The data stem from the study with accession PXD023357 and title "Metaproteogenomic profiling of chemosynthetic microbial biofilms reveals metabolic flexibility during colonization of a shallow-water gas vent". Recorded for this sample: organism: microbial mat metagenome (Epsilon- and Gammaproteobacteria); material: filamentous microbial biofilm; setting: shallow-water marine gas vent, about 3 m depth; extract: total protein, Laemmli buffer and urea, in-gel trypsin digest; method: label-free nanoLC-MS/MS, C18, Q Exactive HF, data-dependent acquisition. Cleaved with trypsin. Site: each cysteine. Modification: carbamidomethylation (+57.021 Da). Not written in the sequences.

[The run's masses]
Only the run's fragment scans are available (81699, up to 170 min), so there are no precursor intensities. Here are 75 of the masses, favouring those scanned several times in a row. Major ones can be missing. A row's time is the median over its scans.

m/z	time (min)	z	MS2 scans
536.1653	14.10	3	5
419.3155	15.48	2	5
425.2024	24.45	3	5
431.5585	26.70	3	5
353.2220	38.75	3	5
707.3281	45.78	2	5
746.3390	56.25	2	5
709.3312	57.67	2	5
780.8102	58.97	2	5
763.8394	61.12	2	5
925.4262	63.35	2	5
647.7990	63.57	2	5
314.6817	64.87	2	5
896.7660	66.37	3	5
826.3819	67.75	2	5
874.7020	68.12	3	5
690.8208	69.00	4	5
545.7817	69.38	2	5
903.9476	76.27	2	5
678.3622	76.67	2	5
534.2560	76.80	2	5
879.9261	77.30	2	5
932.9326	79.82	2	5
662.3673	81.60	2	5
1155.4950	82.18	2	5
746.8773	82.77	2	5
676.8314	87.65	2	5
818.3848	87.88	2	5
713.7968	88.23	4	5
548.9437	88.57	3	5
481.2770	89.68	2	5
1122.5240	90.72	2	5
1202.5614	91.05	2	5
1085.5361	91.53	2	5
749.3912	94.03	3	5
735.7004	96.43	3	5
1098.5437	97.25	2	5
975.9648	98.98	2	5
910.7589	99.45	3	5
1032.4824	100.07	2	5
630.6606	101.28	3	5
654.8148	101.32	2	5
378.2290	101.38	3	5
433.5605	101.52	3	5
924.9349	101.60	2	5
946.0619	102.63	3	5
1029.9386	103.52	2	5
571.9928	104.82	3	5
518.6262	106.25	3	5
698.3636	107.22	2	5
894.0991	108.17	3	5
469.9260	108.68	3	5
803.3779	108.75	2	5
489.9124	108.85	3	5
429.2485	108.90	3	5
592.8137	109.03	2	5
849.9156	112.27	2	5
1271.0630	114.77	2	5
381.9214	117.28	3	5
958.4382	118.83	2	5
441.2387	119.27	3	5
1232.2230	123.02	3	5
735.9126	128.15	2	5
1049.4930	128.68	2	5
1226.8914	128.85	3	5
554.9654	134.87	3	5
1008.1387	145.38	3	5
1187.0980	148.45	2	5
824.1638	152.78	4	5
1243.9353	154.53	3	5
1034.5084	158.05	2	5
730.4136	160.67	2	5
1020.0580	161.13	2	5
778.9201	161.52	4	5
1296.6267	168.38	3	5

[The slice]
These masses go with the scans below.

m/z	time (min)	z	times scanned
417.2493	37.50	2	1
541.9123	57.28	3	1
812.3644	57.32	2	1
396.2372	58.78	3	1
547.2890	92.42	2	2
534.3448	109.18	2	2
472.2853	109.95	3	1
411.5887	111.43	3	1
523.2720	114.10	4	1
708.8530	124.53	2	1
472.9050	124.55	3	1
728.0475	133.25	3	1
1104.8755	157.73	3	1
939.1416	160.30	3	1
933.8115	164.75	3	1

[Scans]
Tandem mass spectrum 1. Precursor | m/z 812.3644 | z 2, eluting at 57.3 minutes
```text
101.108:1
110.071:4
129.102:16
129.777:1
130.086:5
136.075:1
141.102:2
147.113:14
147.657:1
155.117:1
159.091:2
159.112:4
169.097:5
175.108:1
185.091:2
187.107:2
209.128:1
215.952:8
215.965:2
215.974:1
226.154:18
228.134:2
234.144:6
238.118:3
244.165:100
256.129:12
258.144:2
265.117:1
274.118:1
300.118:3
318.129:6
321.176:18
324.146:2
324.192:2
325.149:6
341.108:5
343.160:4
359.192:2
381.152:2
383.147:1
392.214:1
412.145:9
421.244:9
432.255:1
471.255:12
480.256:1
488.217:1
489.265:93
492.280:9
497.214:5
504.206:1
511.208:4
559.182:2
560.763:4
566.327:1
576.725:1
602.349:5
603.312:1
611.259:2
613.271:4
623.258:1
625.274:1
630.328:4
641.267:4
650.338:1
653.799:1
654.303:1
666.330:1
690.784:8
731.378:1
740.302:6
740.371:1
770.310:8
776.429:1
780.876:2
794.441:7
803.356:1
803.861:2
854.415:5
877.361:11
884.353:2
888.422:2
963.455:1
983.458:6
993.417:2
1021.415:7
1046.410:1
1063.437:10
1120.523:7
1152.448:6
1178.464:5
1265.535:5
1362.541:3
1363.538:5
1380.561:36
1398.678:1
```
Candidate sequences:
* TTDWHENHMLDPK - 99%
Peak annotations: y2 at 244.165 | b11 at 1380.561 | y2-H2O at 226.154 | y1-H2O at 129.102 | y1 at 147.113 | b11^2 at 690.784 | b6 at 770.310 | y9 at 1120.523 | b8 at 1021.415 | b9 at 1152.448 | y8 at 983.458 | b3 at 318.129 | b10 at 1265.535 | y7 at 854.415 | y1-NH3 at 130.086 | b11-NH3 at 1363.538 | int HMLD at 497.214 | a5 at 613.271 | Imm-H at 110.071 | b5 at 641.267 | y9^2 at 560.763 | b8^2 at 511.208 | b3-H2O at 300.118 | b11-H2O at 1362.541 | a8 at 993.417 | Imm-W at 159.091 | b2-H2O at 185.091 | y3 at 359.192 | b7 at 884.353 | int HEN at 381.152 | int WH at 324.146 | p-H2O^2 13C at 803.861 | y5 at 603.312 | y6 at 740.371 | b5-H2O at 623.258 | p-H2O^2 at 803.356 | y10^2 13C at 654.303 | a2 at 175.108 | b4 at 504.206 | b9^2 at 576.725 | y10^2 at 653.799 | Imm-K at 101.108 | int NHM at 383.147

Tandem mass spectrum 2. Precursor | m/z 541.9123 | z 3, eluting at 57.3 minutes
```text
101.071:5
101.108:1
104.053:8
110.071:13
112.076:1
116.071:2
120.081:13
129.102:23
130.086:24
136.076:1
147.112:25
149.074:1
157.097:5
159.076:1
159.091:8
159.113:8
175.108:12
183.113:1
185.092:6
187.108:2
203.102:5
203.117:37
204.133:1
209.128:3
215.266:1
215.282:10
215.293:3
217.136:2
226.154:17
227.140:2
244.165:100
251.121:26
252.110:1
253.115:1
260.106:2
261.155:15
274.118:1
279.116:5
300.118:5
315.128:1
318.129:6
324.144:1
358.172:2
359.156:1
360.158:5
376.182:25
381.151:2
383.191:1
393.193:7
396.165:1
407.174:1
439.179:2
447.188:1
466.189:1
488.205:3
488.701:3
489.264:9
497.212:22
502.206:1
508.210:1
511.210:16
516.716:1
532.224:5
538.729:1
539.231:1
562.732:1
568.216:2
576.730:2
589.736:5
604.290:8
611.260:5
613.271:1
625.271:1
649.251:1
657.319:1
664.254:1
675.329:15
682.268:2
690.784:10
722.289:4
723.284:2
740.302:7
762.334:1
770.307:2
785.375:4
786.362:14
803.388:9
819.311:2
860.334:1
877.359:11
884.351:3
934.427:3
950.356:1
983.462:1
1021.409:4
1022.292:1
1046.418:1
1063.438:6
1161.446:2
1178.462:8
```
Same neutral mass as scan 1, at another charge and at about the same time. The peaks in common include scan 1's b7, b8, b8^2, b9^2, b11^2, y1, y2 and y8.
Candidate sequences:
* TTDWHENHMLDPK - 99%
Peak annotations: y2 at 244.165 | y1 at 147.112 | y1-NH3 at 130.086 | y1-H2O at 129.102 | y2-H2O at 226.154 | b8^2 at 511.210 | Imm-H at 110.071 | a2 at 175.108 | b11^2 at 690.784 | Imm-W at 159.091 | Imm-M at 104.053 | b2-H2O at 185.092 | b3 at 318.129 | b2 at 203.102 | b3-H2O at 300.118 | int MLD at 360.158 | b8 at 1021.409 | b7 at 884.351 | int HEN at 381.151 | b11-NH3^2 at 682.268 | b9^2 at 576.730 | b6 at 770.307 | b9-NH3^2 at 568.216 | y2-NH3 at 227.140 | Imm-K at 101.108 | b8-H2O^2 at 502.206 | y8 at 983.462

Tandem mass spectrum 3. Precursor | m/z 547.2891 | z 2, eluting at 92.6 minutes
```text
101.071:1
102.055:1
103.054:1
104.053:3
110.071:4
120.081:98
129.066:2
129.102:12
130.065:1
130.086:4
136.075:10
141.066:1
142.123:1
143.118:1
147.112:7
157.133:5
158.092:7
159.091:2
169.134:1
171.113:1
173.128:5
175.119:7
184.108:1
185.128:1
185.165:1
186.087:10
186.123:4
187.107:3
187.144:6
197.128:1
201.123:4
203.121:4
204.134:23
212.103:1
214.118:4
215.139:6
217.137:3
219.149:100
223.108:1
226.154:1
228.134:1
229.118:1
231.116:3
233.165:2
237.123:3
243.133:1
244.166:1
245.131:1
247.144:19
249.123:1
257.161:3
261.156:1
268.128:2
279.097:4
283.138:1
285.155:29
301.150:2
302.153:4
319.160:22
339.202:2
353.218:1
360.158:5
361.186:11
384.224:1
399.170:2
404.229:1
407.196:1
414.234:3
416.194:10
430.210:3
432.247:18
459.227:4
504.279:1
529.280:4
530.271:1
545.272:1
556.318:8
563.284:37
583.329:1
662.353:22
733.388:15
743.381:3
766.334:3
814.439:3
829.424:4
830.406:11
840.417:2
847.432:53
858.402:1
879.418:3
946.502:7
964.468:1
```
Candidate sequences:
* FVNAVMLDGK - 99%
Peak annotations: a2 at 219.149 | Imm-F at 120.081 | y8 at 847.432 | y5 at 563.284 | int VNA at 285.155 | y2 at 204.134 | y3 at 319.160 | y6 at 662.353 | b2 at 247.144 | y4 at 432.247 | y7 at 733.388 | y1-H2O at 129.102 | y8-NH3 at 830.406 | b3 at 361.186 | int NA at 186.087 | int NAVM at 416.194 | y1 at 147.112 | int NA-CO at 158.092 | y9 at 946.502 | int MLD at 360.158 | int AVM at 302.153 | y2-H2O at 186.123 | y1-NH3 at 130.086 | int VMLD at 459.227 | int LD-CO at 201.123 | int VM-CO at 203.121 | int VN at 214.118 | y8-H2O at 829.424 | y4-H2O at 414.234 | y2-NH3 at 187.107 | int VM at 231.116 | int ML-CO at 217.137 | Imm-M at 104.053 | y3-H2O at 301.150 | int AV at 171.113 | y5-H2O at 545.272 | int AV-CO at 143.118 | int LD at 229.118 | int ML at 245.131 | int VNAV at 384.224

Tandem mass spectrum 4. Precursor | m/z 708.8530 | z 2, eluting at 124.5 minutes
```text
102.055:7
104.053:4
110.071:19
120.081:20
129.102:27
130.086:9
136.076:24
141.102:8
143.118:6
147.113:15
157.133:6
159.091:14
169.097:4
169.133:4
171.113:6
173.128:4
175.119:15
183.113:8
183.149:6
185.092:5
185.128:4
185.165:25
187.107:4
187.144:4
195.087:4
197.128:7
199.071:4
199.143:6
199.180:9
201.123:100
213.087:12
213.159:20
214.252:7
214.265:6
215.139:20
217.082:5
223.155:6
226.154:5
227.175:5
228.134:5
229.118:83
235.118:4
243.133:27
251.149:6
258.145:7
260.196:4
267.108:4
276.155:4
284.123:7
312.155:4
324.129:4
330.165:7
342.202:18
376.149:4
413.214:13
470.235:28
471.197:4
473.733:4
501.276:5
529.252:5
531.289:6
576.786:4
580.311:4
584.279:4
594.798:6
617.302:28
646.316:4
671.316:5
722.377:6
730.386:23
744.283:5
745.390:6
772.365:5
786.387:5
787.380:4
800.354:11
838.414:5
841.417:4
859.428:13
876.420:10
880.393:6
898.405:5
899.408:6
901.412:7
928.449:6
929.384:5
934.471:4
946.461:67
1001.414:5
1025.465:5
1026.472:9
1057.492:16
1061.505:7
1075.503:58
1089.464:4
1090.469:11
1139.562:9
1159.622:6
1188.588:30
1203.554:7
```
Candidate sequences:
* DLIESELFGHEK - 98%
Peak annotations: a2 at 201.123 | b2 at 229.118 | y8 at 946.461 | y9 at 1075.503 | y10 at 1188.588 | y5 at 617.302 | y4 at 470.235 | y1-H2O at 129.102 | int IE at 243.133 | y6 at 730.386 | int IE-CO at 215.139 | Imm-F at 120.081 | Imm-H at 110.071 | b3 at 342.202 | y9-H2O at 1057.492 | y1 at 147.113 | y7 at 859.428 | y3 at 413.214 | y1-NH3 at 130.086 | int LI-CO at 199.180 | y2-H2O at 258.145 | Imm-E at 102.055 | int IES at 330.165 | y10^2 at 594.798 | y8-H2O at 928.449 | y9-H2O^2 at 529.252 | int ES at 217.082 | int LI at 227.175 | y7-H2O at 841.417 | y2 at 276.155 | int HE at 267.108 | int GHE at 324.129 | y8^2 at 473.733 | int FGHE at 471.197 | int ES-H2O at 199.071 | int GH at 195.087 | int IES-H2O at 312.155

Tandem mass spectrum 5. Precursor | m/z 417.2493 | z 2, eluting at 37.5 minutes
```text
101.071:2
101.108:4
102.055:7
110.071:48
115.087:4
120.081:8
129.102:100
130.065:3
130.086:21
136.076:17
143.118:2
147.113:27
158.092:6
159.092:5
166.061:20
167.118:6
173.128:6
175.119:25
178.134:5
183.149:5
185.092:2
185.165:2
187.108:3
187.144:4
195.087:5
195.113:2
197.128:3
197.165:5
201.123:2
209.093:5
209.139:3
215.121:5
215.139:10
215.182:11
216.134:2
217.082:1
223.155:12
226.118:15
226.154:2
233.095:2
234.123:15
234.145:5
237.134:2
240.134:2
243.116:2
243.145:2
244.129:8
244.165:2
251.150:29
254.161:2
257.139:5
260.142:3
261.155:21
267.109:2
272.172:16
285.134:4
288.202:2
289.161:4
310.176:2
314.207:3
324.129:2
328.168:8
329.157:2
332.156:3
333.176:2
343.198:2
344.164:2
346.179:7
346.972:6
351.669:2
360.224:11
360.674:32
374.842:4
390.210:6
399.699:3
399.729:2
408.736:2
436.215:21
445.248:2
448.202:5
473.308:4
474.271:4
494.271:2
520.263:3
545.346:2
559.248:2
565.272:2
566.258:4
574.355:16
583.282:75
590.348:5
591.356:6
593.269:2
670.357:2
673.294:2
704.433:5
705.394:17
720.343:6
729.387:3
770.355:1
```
Candidate sequences:
* KMTLVNK - 99%
Peak annotations: y1-H2O at 129.102 | y1 at 147.113 | y2 at 261.155 | y1-NH3 at 130.086 | y6 at 705.394 | y5 at 574.355 | y3 at 360.224 | y2-NH3 at 244.129 | y4 at 473.308 | b4 at 474.271 | a1 at 101.108 | b2 at 260.142 | p-NH3^2 at 408.736 | b3-NH3 at 344.164 | b6-NH3 at 670.357 | b2-NH3 at 243.116 | y2-H2O at 243.145 | y3-NH3 at 343.198

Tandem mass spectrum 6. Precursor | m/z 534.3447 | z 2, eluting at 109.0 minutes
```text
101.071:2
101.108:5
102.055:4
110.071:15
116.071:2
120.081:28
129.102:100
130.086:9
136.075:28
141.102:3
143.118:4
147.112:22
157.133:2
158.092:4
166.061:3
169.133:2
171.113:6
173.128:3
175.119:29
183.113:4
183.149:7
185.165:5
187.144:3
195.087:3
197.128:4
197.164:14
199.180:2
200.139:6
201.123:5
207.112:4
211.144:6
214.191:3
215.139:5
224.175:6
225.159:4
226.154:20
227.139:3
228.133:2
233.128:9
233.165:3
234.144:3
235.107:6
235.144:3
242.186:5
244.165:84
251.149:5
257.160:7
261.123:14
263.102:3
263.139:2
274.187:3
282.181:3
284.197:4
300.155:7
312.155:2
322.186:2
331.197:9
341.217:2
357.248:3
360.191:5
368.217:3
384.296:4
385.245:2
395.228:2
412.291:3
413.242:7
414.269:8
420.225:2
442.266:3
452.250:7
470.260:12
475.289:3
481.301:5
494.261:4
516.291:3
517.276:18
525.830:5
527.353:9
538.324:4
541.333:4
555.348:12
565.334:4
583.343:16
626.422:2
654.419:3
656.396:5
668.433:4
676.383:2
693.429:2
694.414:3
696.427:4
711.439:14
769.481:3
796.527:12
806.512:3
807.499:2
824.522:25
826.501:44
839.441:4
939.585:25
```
Candidate sequences:
* KLGLELGLPK - 99%
Peak annotations: y1-H2O at 129.102 | y2 at 244.165 | y8 at 826.501 | b8 at 824.522 | y9 at 939.585 | y1 at 147.112 | y2-H2O at 226.154 | b7 at 711.439 | a8 at 796.527 | y5 at 527.353 | y1-NH3 at 130.086 | y4 at 414.269 | int GLE at 300.155 | int LGLE at 413.242 | b2-H2O at 224.175 | a1 at 101.108 | p-NH3^2 at 525.830 | y6 at 656.396 | b2 at 242.186 | b2-NH3 at 225.159 | int LGL at 284.197 | a4 at 384.296 | b5 at 541.333 | Imm-E at 102.055 | a2 at 214.191 | y3 at 357.248 | b3-NH3 at 282.181 | b6 at 654.419 | b4 at 412.291 | b8-H2O at 806.512 | y2-NH3 at 227.139 | y7 at 769.481 | b7-NH3 at 694.414 | y7^2 at 385.245 | b8-NH3 at 807.499 | a6 at 626.422 | b7-H2O at 693.429

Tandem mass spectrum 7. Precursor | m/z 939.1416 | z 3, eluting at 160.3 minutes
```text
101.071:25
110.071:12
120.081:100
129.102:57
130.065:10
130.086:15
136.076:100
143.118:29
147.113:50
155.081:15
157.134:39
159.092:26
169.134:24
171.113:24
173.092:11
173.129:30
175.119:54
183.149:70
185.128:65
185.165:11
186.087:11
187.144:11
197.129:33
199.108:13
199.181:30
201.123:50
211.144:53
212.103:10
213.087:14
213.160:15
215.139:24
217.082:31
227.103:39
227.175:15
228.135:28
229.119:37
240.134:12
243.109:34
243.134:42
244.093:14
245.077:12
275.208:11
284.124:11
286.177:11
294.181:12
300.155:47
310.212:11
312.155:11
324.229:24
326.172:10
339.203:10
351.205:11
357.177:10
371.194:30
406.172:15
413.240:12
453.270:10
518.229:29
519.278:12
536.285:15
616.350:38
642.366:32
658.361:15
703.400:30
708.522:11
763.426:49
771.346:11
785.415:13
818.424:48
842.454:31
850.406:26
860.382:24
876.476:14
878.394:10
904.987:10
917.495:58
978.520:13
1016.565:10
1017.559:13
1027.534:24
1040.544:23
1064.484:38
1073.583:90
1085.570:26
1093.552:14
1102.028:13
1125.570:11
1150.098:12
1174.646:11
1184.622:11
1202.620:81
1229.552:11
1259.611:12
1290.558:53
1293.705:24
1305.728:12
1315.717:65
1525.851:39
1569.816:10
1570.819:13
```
Candidate sequences:
* IAIDAM[Oxidation]GGDFGPEPIIEGVVDALDEKK - 99%
Peak annotations: Imm-F at 120.081 | y10 at 1073.583 | y11 at 1202.620 | y12 at 1315.717 | b2 at 185.128 | y8 at 917.495 | y1-H2O at 129.102 | b13 at 1290.558 | y1 at 147.113 | y14^2 at 763.426 | y7 at 818.424 | int AID at 300.155 | y14 at 1525.851 | a2 at 157.134 | y6 at 703.400 | int AIDA at 371.194 | b9 at 860.382 | int PII at 324.229 | y12^2 at 658.361 | y1-NH3 at 130.086 | y16^2 at 876.476 | y18^2 at 978.520 | b4 at 413.240 | y4 at 519.278 | y24^2 at 1259.611 | int GPE at 284.124 | y11-H2O at 1184.622 | y2 at 275.208 | y17^2 at 904.987 | y9 at 1016.565 | int EPII at 453.270

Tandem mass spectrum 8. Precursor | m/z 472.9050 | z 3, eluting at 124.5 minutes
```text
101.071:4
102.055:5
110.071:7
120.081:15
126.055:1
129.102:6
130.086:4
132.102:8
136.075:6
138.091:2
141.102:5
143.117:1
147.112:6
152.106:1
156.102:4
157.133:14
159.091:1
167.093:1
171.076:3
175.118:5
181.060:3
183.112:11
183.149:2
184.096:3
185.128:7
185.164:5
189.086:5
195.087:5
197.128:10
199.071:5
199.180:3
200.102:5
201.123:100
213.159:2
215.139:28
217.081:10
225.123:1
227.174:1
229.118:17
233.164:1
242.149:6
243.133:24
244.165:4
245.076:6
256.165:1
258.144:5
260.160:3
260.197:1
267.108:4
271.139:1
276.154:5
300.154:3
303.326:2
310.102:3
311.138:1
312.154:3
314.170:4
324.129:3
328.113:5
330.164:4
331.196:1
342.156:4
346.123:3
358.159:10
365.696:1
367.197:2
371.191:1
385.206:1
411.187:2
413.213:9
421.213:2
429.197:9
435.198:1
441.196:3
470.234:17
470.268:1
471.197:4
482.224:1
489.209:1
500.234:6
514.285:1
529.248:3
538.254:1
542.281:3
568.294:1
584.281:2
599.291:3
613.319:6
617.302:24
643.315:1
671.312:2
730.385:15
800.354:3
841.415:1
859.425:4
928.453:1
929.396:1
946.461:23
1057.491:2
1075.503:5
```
Same neutral mass as scan 4, at another charge and at about the same time. Shared peaks include that scan's y2, y3, y4, y5, y6, y7, y8 and y9.
Candidate sequences:
* DLIESELFGHEK - 98%
Peak annotations: a2 at 201.123 | int IE-CO at 215.139 | y5 at 617.302 | int IE at 243.133 | y8 at 946.461 | y4 at 470.234 | b2 at 229.118 | Imm-F at 120.081 | y6 at 730.385 | int ES at 217.081 | y3 at 413.213 | Imm-H at 110.071 | y1-H2O at 129.102 | y1 at 147.112 | int GH at 195.087 | Imm-E at 102.055 | int ES-H2O at 199.071 | y2 at 276.154 | int ES-CO at 189.086 | y9 at 1075.503 | y2-H2O at 258.144 | int ESE-H2O at 328.113 | int HE at 267.108 | y7 at 859.425 | int FGHE at 471.197 | int IES at 330.164 | int FGH at 342.156 | y1-NH3 at 130.086 | y9-H2O^2 at 529.248 | y5-H2O at 599.291 | int IES-H2O at 312.154 | int LI-CO at 199.180 | int ESE at 346.123 | int GHE at 324.129 | y9-H2O at 1057.491 | y7-H2O^2 at 421.213 | int IE-H2O at 225.123 | y7-H2O at 841.415 | y8-H2O at 928.453 | int LI at 227.174 | y6^2 at 365.696 | int GH-CO at 167.093 | y9^2 at 538.254

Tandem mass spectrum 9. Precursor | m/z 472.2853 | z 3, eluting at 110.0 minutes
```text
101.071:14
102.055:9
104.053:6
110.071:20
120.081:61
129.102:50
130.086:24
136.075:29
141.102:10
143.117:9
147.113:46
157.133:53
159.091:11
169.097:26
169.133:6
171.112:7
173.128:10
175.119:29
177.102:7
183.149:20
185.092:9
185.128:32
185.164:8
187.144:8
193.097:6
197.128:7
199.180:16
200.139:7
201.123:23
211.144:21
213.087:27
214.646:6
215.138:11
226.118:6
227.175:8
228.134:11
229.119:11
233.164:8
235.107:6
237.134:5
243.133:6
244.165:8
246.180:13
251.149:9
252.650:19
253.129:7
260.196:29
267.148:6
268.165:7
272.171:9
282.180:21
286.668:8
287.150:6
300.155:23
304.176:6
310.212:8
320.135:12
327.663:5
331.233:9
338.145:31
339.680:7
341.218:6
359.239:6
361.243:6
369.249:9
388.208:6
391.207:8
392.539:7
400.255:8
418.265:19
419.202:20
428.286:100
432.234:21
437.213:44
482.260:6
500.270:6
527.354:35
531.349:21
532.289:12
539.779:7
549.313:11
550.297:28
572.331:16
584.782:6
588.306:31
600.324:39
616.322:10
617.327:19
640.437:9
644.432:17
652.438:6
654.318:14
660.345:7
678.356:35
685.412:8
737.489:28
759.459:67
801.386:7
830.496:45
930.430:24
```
Candidate sequences:
* EAHVIQPLVPALK - 99%
Peak annotations: y4 at 428.286 | y1-H2O at 129.102 | y1 at 147.113 | b4 at 437.213 | b6 at 678.356 | y5 at 527.354 | b3 at 338.145 | y2 at 260.196 | b5 at 550.297 | y7 at 737.489 | y1-NH3 at 130.086 | int PAL at 282.180 | b4-H2O at 419.202 | Imm-H at 110.071 | Imm-Q at 101.071 | b5-H2O at 532.289 | b3-H2O at 320.135 | y3 at 331.233 | a1 at 102.055 | y6 at 640.437 | y7^2 at 369.249 | int PLV at 310.212 | b6-H2O at 660.345 | b6^2 at 339.680 | int VPA at 268.165 | b7^2 at 388.208 | y4^2 at 214.646 | int VIQ at 341.218

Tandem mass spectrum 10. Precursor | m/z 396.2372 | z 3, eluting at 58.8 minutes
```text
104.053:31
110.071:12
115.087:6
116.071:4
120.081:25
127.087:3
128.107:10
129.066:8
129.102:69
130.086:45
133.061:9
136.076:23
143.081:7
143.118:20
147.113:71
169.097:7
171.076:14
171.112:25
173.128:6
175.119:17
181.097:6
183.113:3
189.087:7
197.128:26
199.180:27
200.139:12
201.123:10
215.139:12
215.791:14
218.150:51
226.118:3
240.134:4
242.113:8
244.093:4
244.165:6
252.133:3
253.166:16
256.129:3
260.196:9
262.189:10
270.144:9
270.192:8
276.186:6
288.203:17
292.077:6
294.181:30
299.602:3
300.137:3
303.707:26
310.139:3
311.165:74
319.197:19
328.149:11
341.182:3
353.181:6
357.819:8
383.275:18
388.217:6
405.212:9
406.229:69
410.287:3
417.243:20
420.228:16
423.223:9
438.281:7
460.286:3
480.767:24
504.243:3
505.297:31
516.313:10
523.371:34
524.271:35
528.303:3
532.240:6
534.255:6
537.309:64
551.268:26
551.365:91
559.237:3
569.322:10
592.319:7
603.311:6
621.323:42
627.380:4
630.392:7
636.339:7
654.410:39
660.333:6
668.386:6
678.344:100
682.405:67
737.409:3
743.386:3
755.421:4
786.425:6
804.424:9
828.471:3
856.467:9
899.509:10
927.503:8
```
Candidate sequences:
* LLRPAMVSTAK - 99%
Peak annotations: b5 at 551.365 | y1 at 147.113 | y4 at 406.229 | y1-H2O at 129.102 | b6 at 682.405 | y10^2 at 537.309 | y2 at 218.150 | y1-NH3 at 130.086 | a6 at 654.410 | a5 at 523.371 | y5 at 505.297 | Imm-M at 104.053 | a2 at 199.180 | y9^2 at 480.767 | y3 at 319.197 | b3 at 383.275 | y2-H2O at 200.139 | y2-NH3 at 201.123 | y8 at 804.424 | y6 at 636.339 | int LRPA at 438.281 | y4-H2O at 388.217 | b5^2 at 276.186 | y10-H2O^2 at 528.303 | int PAM at 300.137

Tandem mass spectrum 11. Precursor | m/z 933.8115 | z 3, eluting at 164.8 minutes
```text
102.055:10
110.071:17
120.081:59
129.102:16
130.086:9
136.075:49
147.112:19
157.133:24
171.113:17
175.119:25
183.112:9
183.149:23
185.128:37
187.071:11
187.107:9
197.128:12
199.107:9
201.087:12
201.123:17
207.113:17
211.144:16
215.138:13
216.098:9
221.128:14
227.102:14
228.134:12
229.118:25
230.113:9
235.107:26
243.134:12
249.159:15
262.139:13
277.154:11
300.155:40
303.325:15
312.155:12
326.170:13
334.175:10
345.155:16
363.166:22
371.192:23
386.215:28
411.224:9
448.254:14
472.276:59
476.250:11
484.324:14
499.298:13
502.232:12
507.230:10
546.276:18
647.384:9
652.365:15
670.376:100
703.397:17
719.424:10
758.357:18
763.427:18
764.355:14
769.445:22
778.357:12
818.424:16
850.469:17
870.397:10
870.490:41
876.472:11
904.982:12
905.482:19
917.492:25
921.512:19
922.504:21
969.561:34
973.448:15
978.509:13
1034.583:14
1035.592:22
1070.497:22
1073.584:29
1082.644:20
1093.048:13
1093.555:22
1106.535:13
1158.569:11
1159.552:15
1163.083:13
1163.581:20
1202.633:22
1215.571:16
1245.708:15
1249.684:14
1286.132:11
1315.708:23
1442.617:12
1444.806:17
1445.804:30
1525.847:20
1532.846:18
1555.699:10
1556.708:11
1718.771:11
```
Against scan 7, this peptide measures about 15.99 Da lighter. The peaks in common include that scan's y10, y11, y12, y14, y14^2, y16^2, y17^2 and y18^2.
Candidate sequences:
* IAIDAMGGDFGPEPIIEGVVDALDEKK - 98%
Peak annotations: Imm-F at 120.081 | int AID at 300.155 | b2 at 185.128 | y10 at 1073.584 | y8 at 917.492 | a2 at 157.133 | y12 at 1315.708 | int AIDA at 371.192 | y21^2 13C at 1093.555 | y11 at 1202.633 | y14 at 1525.847 | y1 at 147.112 | y17^2 13C at 905.482 | y14^2 at 763.427 | y6 at 703.397 | y1-H2O at 129.102 | y7 at 818.424 | b10-H2O at 973.448 | y21^2 at 1093.048 | y18^2 at 978.509 | y17^2 at 904.982 | y22^2 at 1158.569 | y16^2 at 876.472 | Imm-E at 102.055 | y1-NH3 at 130.086

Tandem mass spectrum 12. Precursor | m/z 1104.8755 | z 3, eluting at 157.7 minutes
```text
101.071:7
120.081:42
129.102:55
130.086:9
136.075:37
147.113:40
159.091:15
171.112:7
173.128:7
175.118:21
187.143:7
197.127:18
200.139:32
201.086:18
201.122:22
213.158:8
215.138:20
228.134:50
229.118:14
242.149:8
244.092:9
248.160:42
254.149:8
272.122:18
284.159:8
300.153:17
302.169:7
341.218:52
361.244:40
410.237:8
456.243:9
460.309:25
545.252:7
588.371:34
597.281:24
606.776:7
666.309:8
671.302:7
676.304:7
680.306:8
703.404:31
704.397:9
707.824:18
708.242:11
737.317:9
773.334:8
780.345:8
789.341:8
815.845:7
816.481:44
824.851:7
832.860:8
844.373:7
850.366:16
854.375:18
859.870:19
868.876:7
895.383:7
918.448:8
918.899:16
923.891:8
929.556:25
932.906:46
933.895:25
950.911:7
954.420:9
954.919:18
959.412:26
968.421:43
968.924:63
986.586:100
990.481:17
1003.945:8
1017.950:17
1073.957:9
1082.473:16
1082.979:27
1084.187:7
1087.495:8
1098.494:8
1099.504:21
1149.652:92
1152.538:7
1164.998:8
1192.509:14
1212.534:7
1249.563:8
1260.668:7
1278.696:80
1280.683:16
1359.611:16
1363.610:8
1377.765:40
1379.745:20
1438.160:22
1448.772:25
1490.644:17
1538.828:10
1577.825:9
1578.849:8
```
Candidate sequences:
* [Gln->pyro-Glu]-QLEKDTERDNFMSSAEAVEYGLIDQVLTK - 90%
Peak annotations: y9 at 986.586 | y10 at 1149.652 | y11 at 1278.696 | b17^2 13C at 968.924 | y1-H2O at 129.102 | int QVL at 341.218 | int QV at 228.134 | b16^2 at 932.906 | y7 at 816.481 | b17^2 at 968.421 | Imm-F at 120.081 | y2 at 248.160 | y3 at 361.244 | y12 at 1377.765 | y1 at 147.113 | Imm-Y at 136.075 | y5 at 588.371 | int QV-CO at 200.139 | y6 at 703.404 | b19^2 13C at 1082.979 | b17-H2O^2 at 959.412 | y8 at 929.556 | y13 at 1448.772 | y4 at 460.309 | b5 at 597.281 | int VE-CO at 201.122 | int LT at 215.138 | b15-NH3^2 at 859.870 | a2 at 197.127 | int AEA at 272.122 | int AE at 201.086 | int EAV at 300.153 | b18^2 at 1017.950 | b12 at 1490.644 | b19^2 at 1082.473 | b11 at 1359.611 | b21^2 at 1192.509 | int VE at 229.118 | y1-NH3 at 130.086 | b12-NH3^2 at 737.317 | int DQ at 244.092 | int IDQV at 456.243 | y14 at 1577.825 | b19-NH3^2 at 1073.957 | b14^2 at 832.860 | b13^2 at 789.341 | int VL at 213.158 | b16-H2O^2 at 923.891 | b11^2 at 680.306 | b9 at 1098.494 | b13-H2O^2 at 780.345 | int AV at 171.112 | b10^2 at 606.776 | b10 at 1212.534 | y11-H2O at 1260.668 | Imm-Q at 101.071 | int LT-CO at 187.143 | b11-H2O^2 at 671.302

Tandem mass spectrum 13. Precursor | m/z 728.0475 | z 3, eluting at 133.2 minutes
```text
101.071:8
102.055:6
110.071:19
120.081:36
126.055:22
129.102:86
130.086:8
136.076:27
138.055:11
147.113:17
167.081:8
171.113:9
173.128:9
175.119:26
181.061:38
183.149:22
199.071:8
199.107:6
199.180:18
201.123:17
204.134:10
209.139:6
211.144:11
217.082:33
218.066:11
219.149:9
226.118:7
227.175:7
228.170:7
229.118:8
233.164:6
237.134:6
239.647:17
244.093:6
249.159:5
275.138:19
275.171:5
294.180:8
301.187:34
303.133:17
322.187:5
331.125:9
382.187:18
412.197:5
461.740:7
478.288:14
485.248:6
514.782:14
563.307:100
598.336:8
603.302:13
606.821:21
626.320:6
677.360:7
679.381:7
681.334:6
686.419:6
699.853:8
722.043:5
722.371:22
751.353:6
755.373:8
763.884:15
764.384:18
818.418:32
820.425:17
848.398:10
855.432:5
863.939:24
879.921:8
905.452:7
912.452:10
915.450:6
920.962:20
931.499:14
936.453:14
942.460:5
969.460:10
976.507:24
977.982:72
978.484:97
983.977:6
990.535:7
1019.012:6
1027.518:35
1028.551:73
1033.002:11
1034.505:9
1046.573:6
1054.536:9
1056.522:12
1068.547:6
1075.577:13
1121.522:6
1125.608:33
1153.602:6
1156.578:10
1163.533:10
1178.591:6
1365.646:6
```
Candidate sequences:
* KVNNSIQFLSETVEDFRR - 99%
Peak annotations: y16^2 13C at 978.484 | y16^2 at 977.982 | Imm-F at 120.081 | y17^2 at 1027.518 | y1 at 175.119 | y14^2 at 863.939 | y15^2 at 920.962 | y12^2 13C at 764.384 | y3^2 at 239.647 | y13^2 at 820.425 | y12^2 at 763.884 | y3 at 478.288 | b8 at 931.499 | b2-NH3 at 211.144 | y15-NH3^2 at 912.452 | y11^2 at 699.853 | y12-NH3^2 at 755.373 | Imm-Q at 101.071 | y7^2 at 461.740 | b2 at 228.170 | y7-NH3 at 905.452 | y9-NH3 at 1121.522 | y10^2 at 626.320 | y17-NH3^2 at 1019.012 | Imm-E at 102.055 | p-H2O^3 at 722.043 | y14-NH3^2 at 855.432

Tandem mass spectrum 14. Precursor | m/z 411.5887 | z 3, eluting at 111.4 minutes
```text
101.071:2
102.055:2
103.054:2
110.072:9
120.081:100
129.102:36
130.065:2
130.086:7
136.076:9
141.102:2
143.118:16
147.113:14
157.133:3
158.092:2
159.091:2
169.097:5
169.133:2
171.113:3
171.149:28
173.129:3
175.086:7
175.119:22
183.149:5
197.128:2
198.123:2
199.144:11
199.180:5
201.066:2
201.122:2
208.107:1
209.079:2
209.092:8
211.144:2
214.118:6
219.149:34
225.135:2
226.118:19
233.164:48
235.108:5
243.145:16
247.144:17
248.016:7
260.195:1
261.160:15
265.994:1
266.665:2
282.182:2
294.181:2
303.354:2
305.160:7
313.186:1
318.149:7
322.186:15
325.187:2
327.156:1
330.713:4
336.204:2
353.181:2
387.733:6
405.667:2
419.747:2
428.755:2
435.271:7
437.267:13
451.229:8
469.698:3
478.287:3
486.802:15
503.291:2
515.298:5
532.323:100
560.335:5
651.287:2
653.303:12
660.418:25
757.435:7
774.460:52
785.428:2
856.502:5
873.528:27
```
Candidate sequences:
* LFVVNKPIFR - 99%
Peak annotations: Imm-F at 120.081 | y4 at 532.323 | y6 at 774.460 | a2 at 233.164 | int FV-CO at 219.149 | int VV-CO at 171.149 | y7 at 873.528 | y5 at 660.418 | y1 at 175.119 | int FV at 247.144 | int NK at 243.145 | y2 at 322.186 | b2 at 261.160 | y8^2 at 486.802 | y7^2 at 437.267 | int VV at 199.144 | y6-NH3 at 757.435 | y2-NH3 at 305.160 | y3 at 435.271 | y6^2 at 387.733 | int VN at 214.118 | y9^2 at 560.335 | int PI-CO at 183.149 | y4-NH3 at 515.298 | y7-NH3 at 856.502 | y5^2 at 330.713 | y8-NH3^2 at 478.287 | int PI at 211.144 | y7-NH3^2 at 428.755 | y1-NH3 at 158.092 | y4^2 at 266.665 | int VVN at 313.186

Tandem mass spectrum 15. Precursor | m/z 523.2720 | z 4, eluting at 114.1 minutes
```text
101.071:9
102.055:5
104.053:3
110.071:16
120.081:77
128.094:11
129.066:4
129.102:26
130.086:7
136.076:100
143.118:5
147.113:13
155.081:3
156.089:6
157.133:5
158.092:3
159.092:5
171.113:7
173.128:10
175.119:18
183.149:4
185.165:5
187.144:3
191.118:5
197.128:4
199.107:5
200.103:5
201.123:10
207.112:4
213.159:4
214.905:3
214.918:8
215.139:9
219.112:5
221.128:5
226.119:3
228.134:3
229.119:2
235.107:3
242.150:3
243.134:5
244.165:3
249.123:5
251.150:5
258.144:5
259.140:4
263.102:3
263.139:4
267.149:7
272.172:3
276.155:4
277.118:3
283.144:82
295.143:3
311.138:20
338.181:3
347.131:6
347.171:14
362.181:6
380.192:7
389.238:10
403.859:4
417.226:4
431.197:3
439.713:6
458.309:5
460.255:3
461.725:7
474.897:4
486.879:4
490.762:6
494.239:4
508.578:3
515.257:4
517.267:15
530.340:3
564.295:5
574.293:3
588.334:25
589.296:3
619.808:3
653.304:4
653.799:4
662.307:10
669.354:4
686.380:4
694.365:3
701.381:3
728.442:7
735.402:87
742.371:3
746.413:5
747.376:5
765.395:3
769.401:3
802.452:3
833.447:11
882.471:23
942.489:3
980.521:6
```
Candidate sequences:
* EIHLGGGTPTFFSSENLKR - 99%
Peak annotations: Imm-F at 120.081 | y1 at 175.119 | Imm-H at 110.071 | y7 at 833.447 | a2 at 215.139 | b3 at 380.192 | y8^2 at 490.762 | b3-H2O at 362.181 | y8 at 980.521 | y9^2 at 564.295 | b8-H2O at 747.376 | b2 at 243.134 | a1 at 102.055 | y6 at 746.413 | y7^2 at 417.226 | y4 at 530.340 | y1-NH3 at 158.092 | int LGG at 228.134 | b8 at 765.395

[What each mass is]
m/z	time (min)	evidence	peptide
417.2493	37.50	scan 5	KMTLVNK
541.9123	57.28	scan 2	TTDWHENHMLDPK
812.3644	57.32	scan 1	TTDWHENHMLDPK
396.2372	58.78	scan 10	LLRPAMVSTAK
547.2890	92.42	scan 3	FVNAVMLDGK
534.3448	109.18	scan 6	KLGLELGLPK
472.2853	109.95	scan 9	EAHVIQPLVPALK
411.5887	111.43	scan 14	LFVVNKPIFR
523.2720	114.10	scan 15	EIHLGGGTPTFFSSENLKR
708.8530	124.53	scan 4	DLIESELFGHEK
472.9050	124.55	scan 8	DLIESELFGHEK
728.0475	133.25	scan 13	KVNNSIQFLSETVEDFRR
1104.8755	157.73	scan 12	[Gln->pyro-Glu]-QLEKDTERDNFMSSAEAVEYGLIDQVLTK
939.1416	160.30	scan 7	IAIDAM[Oxidation]GGDFGPEPIIEGVVDALDEKK
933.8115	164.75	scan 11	IAIDAMGGDFGPEPIIEGVVDALDEKK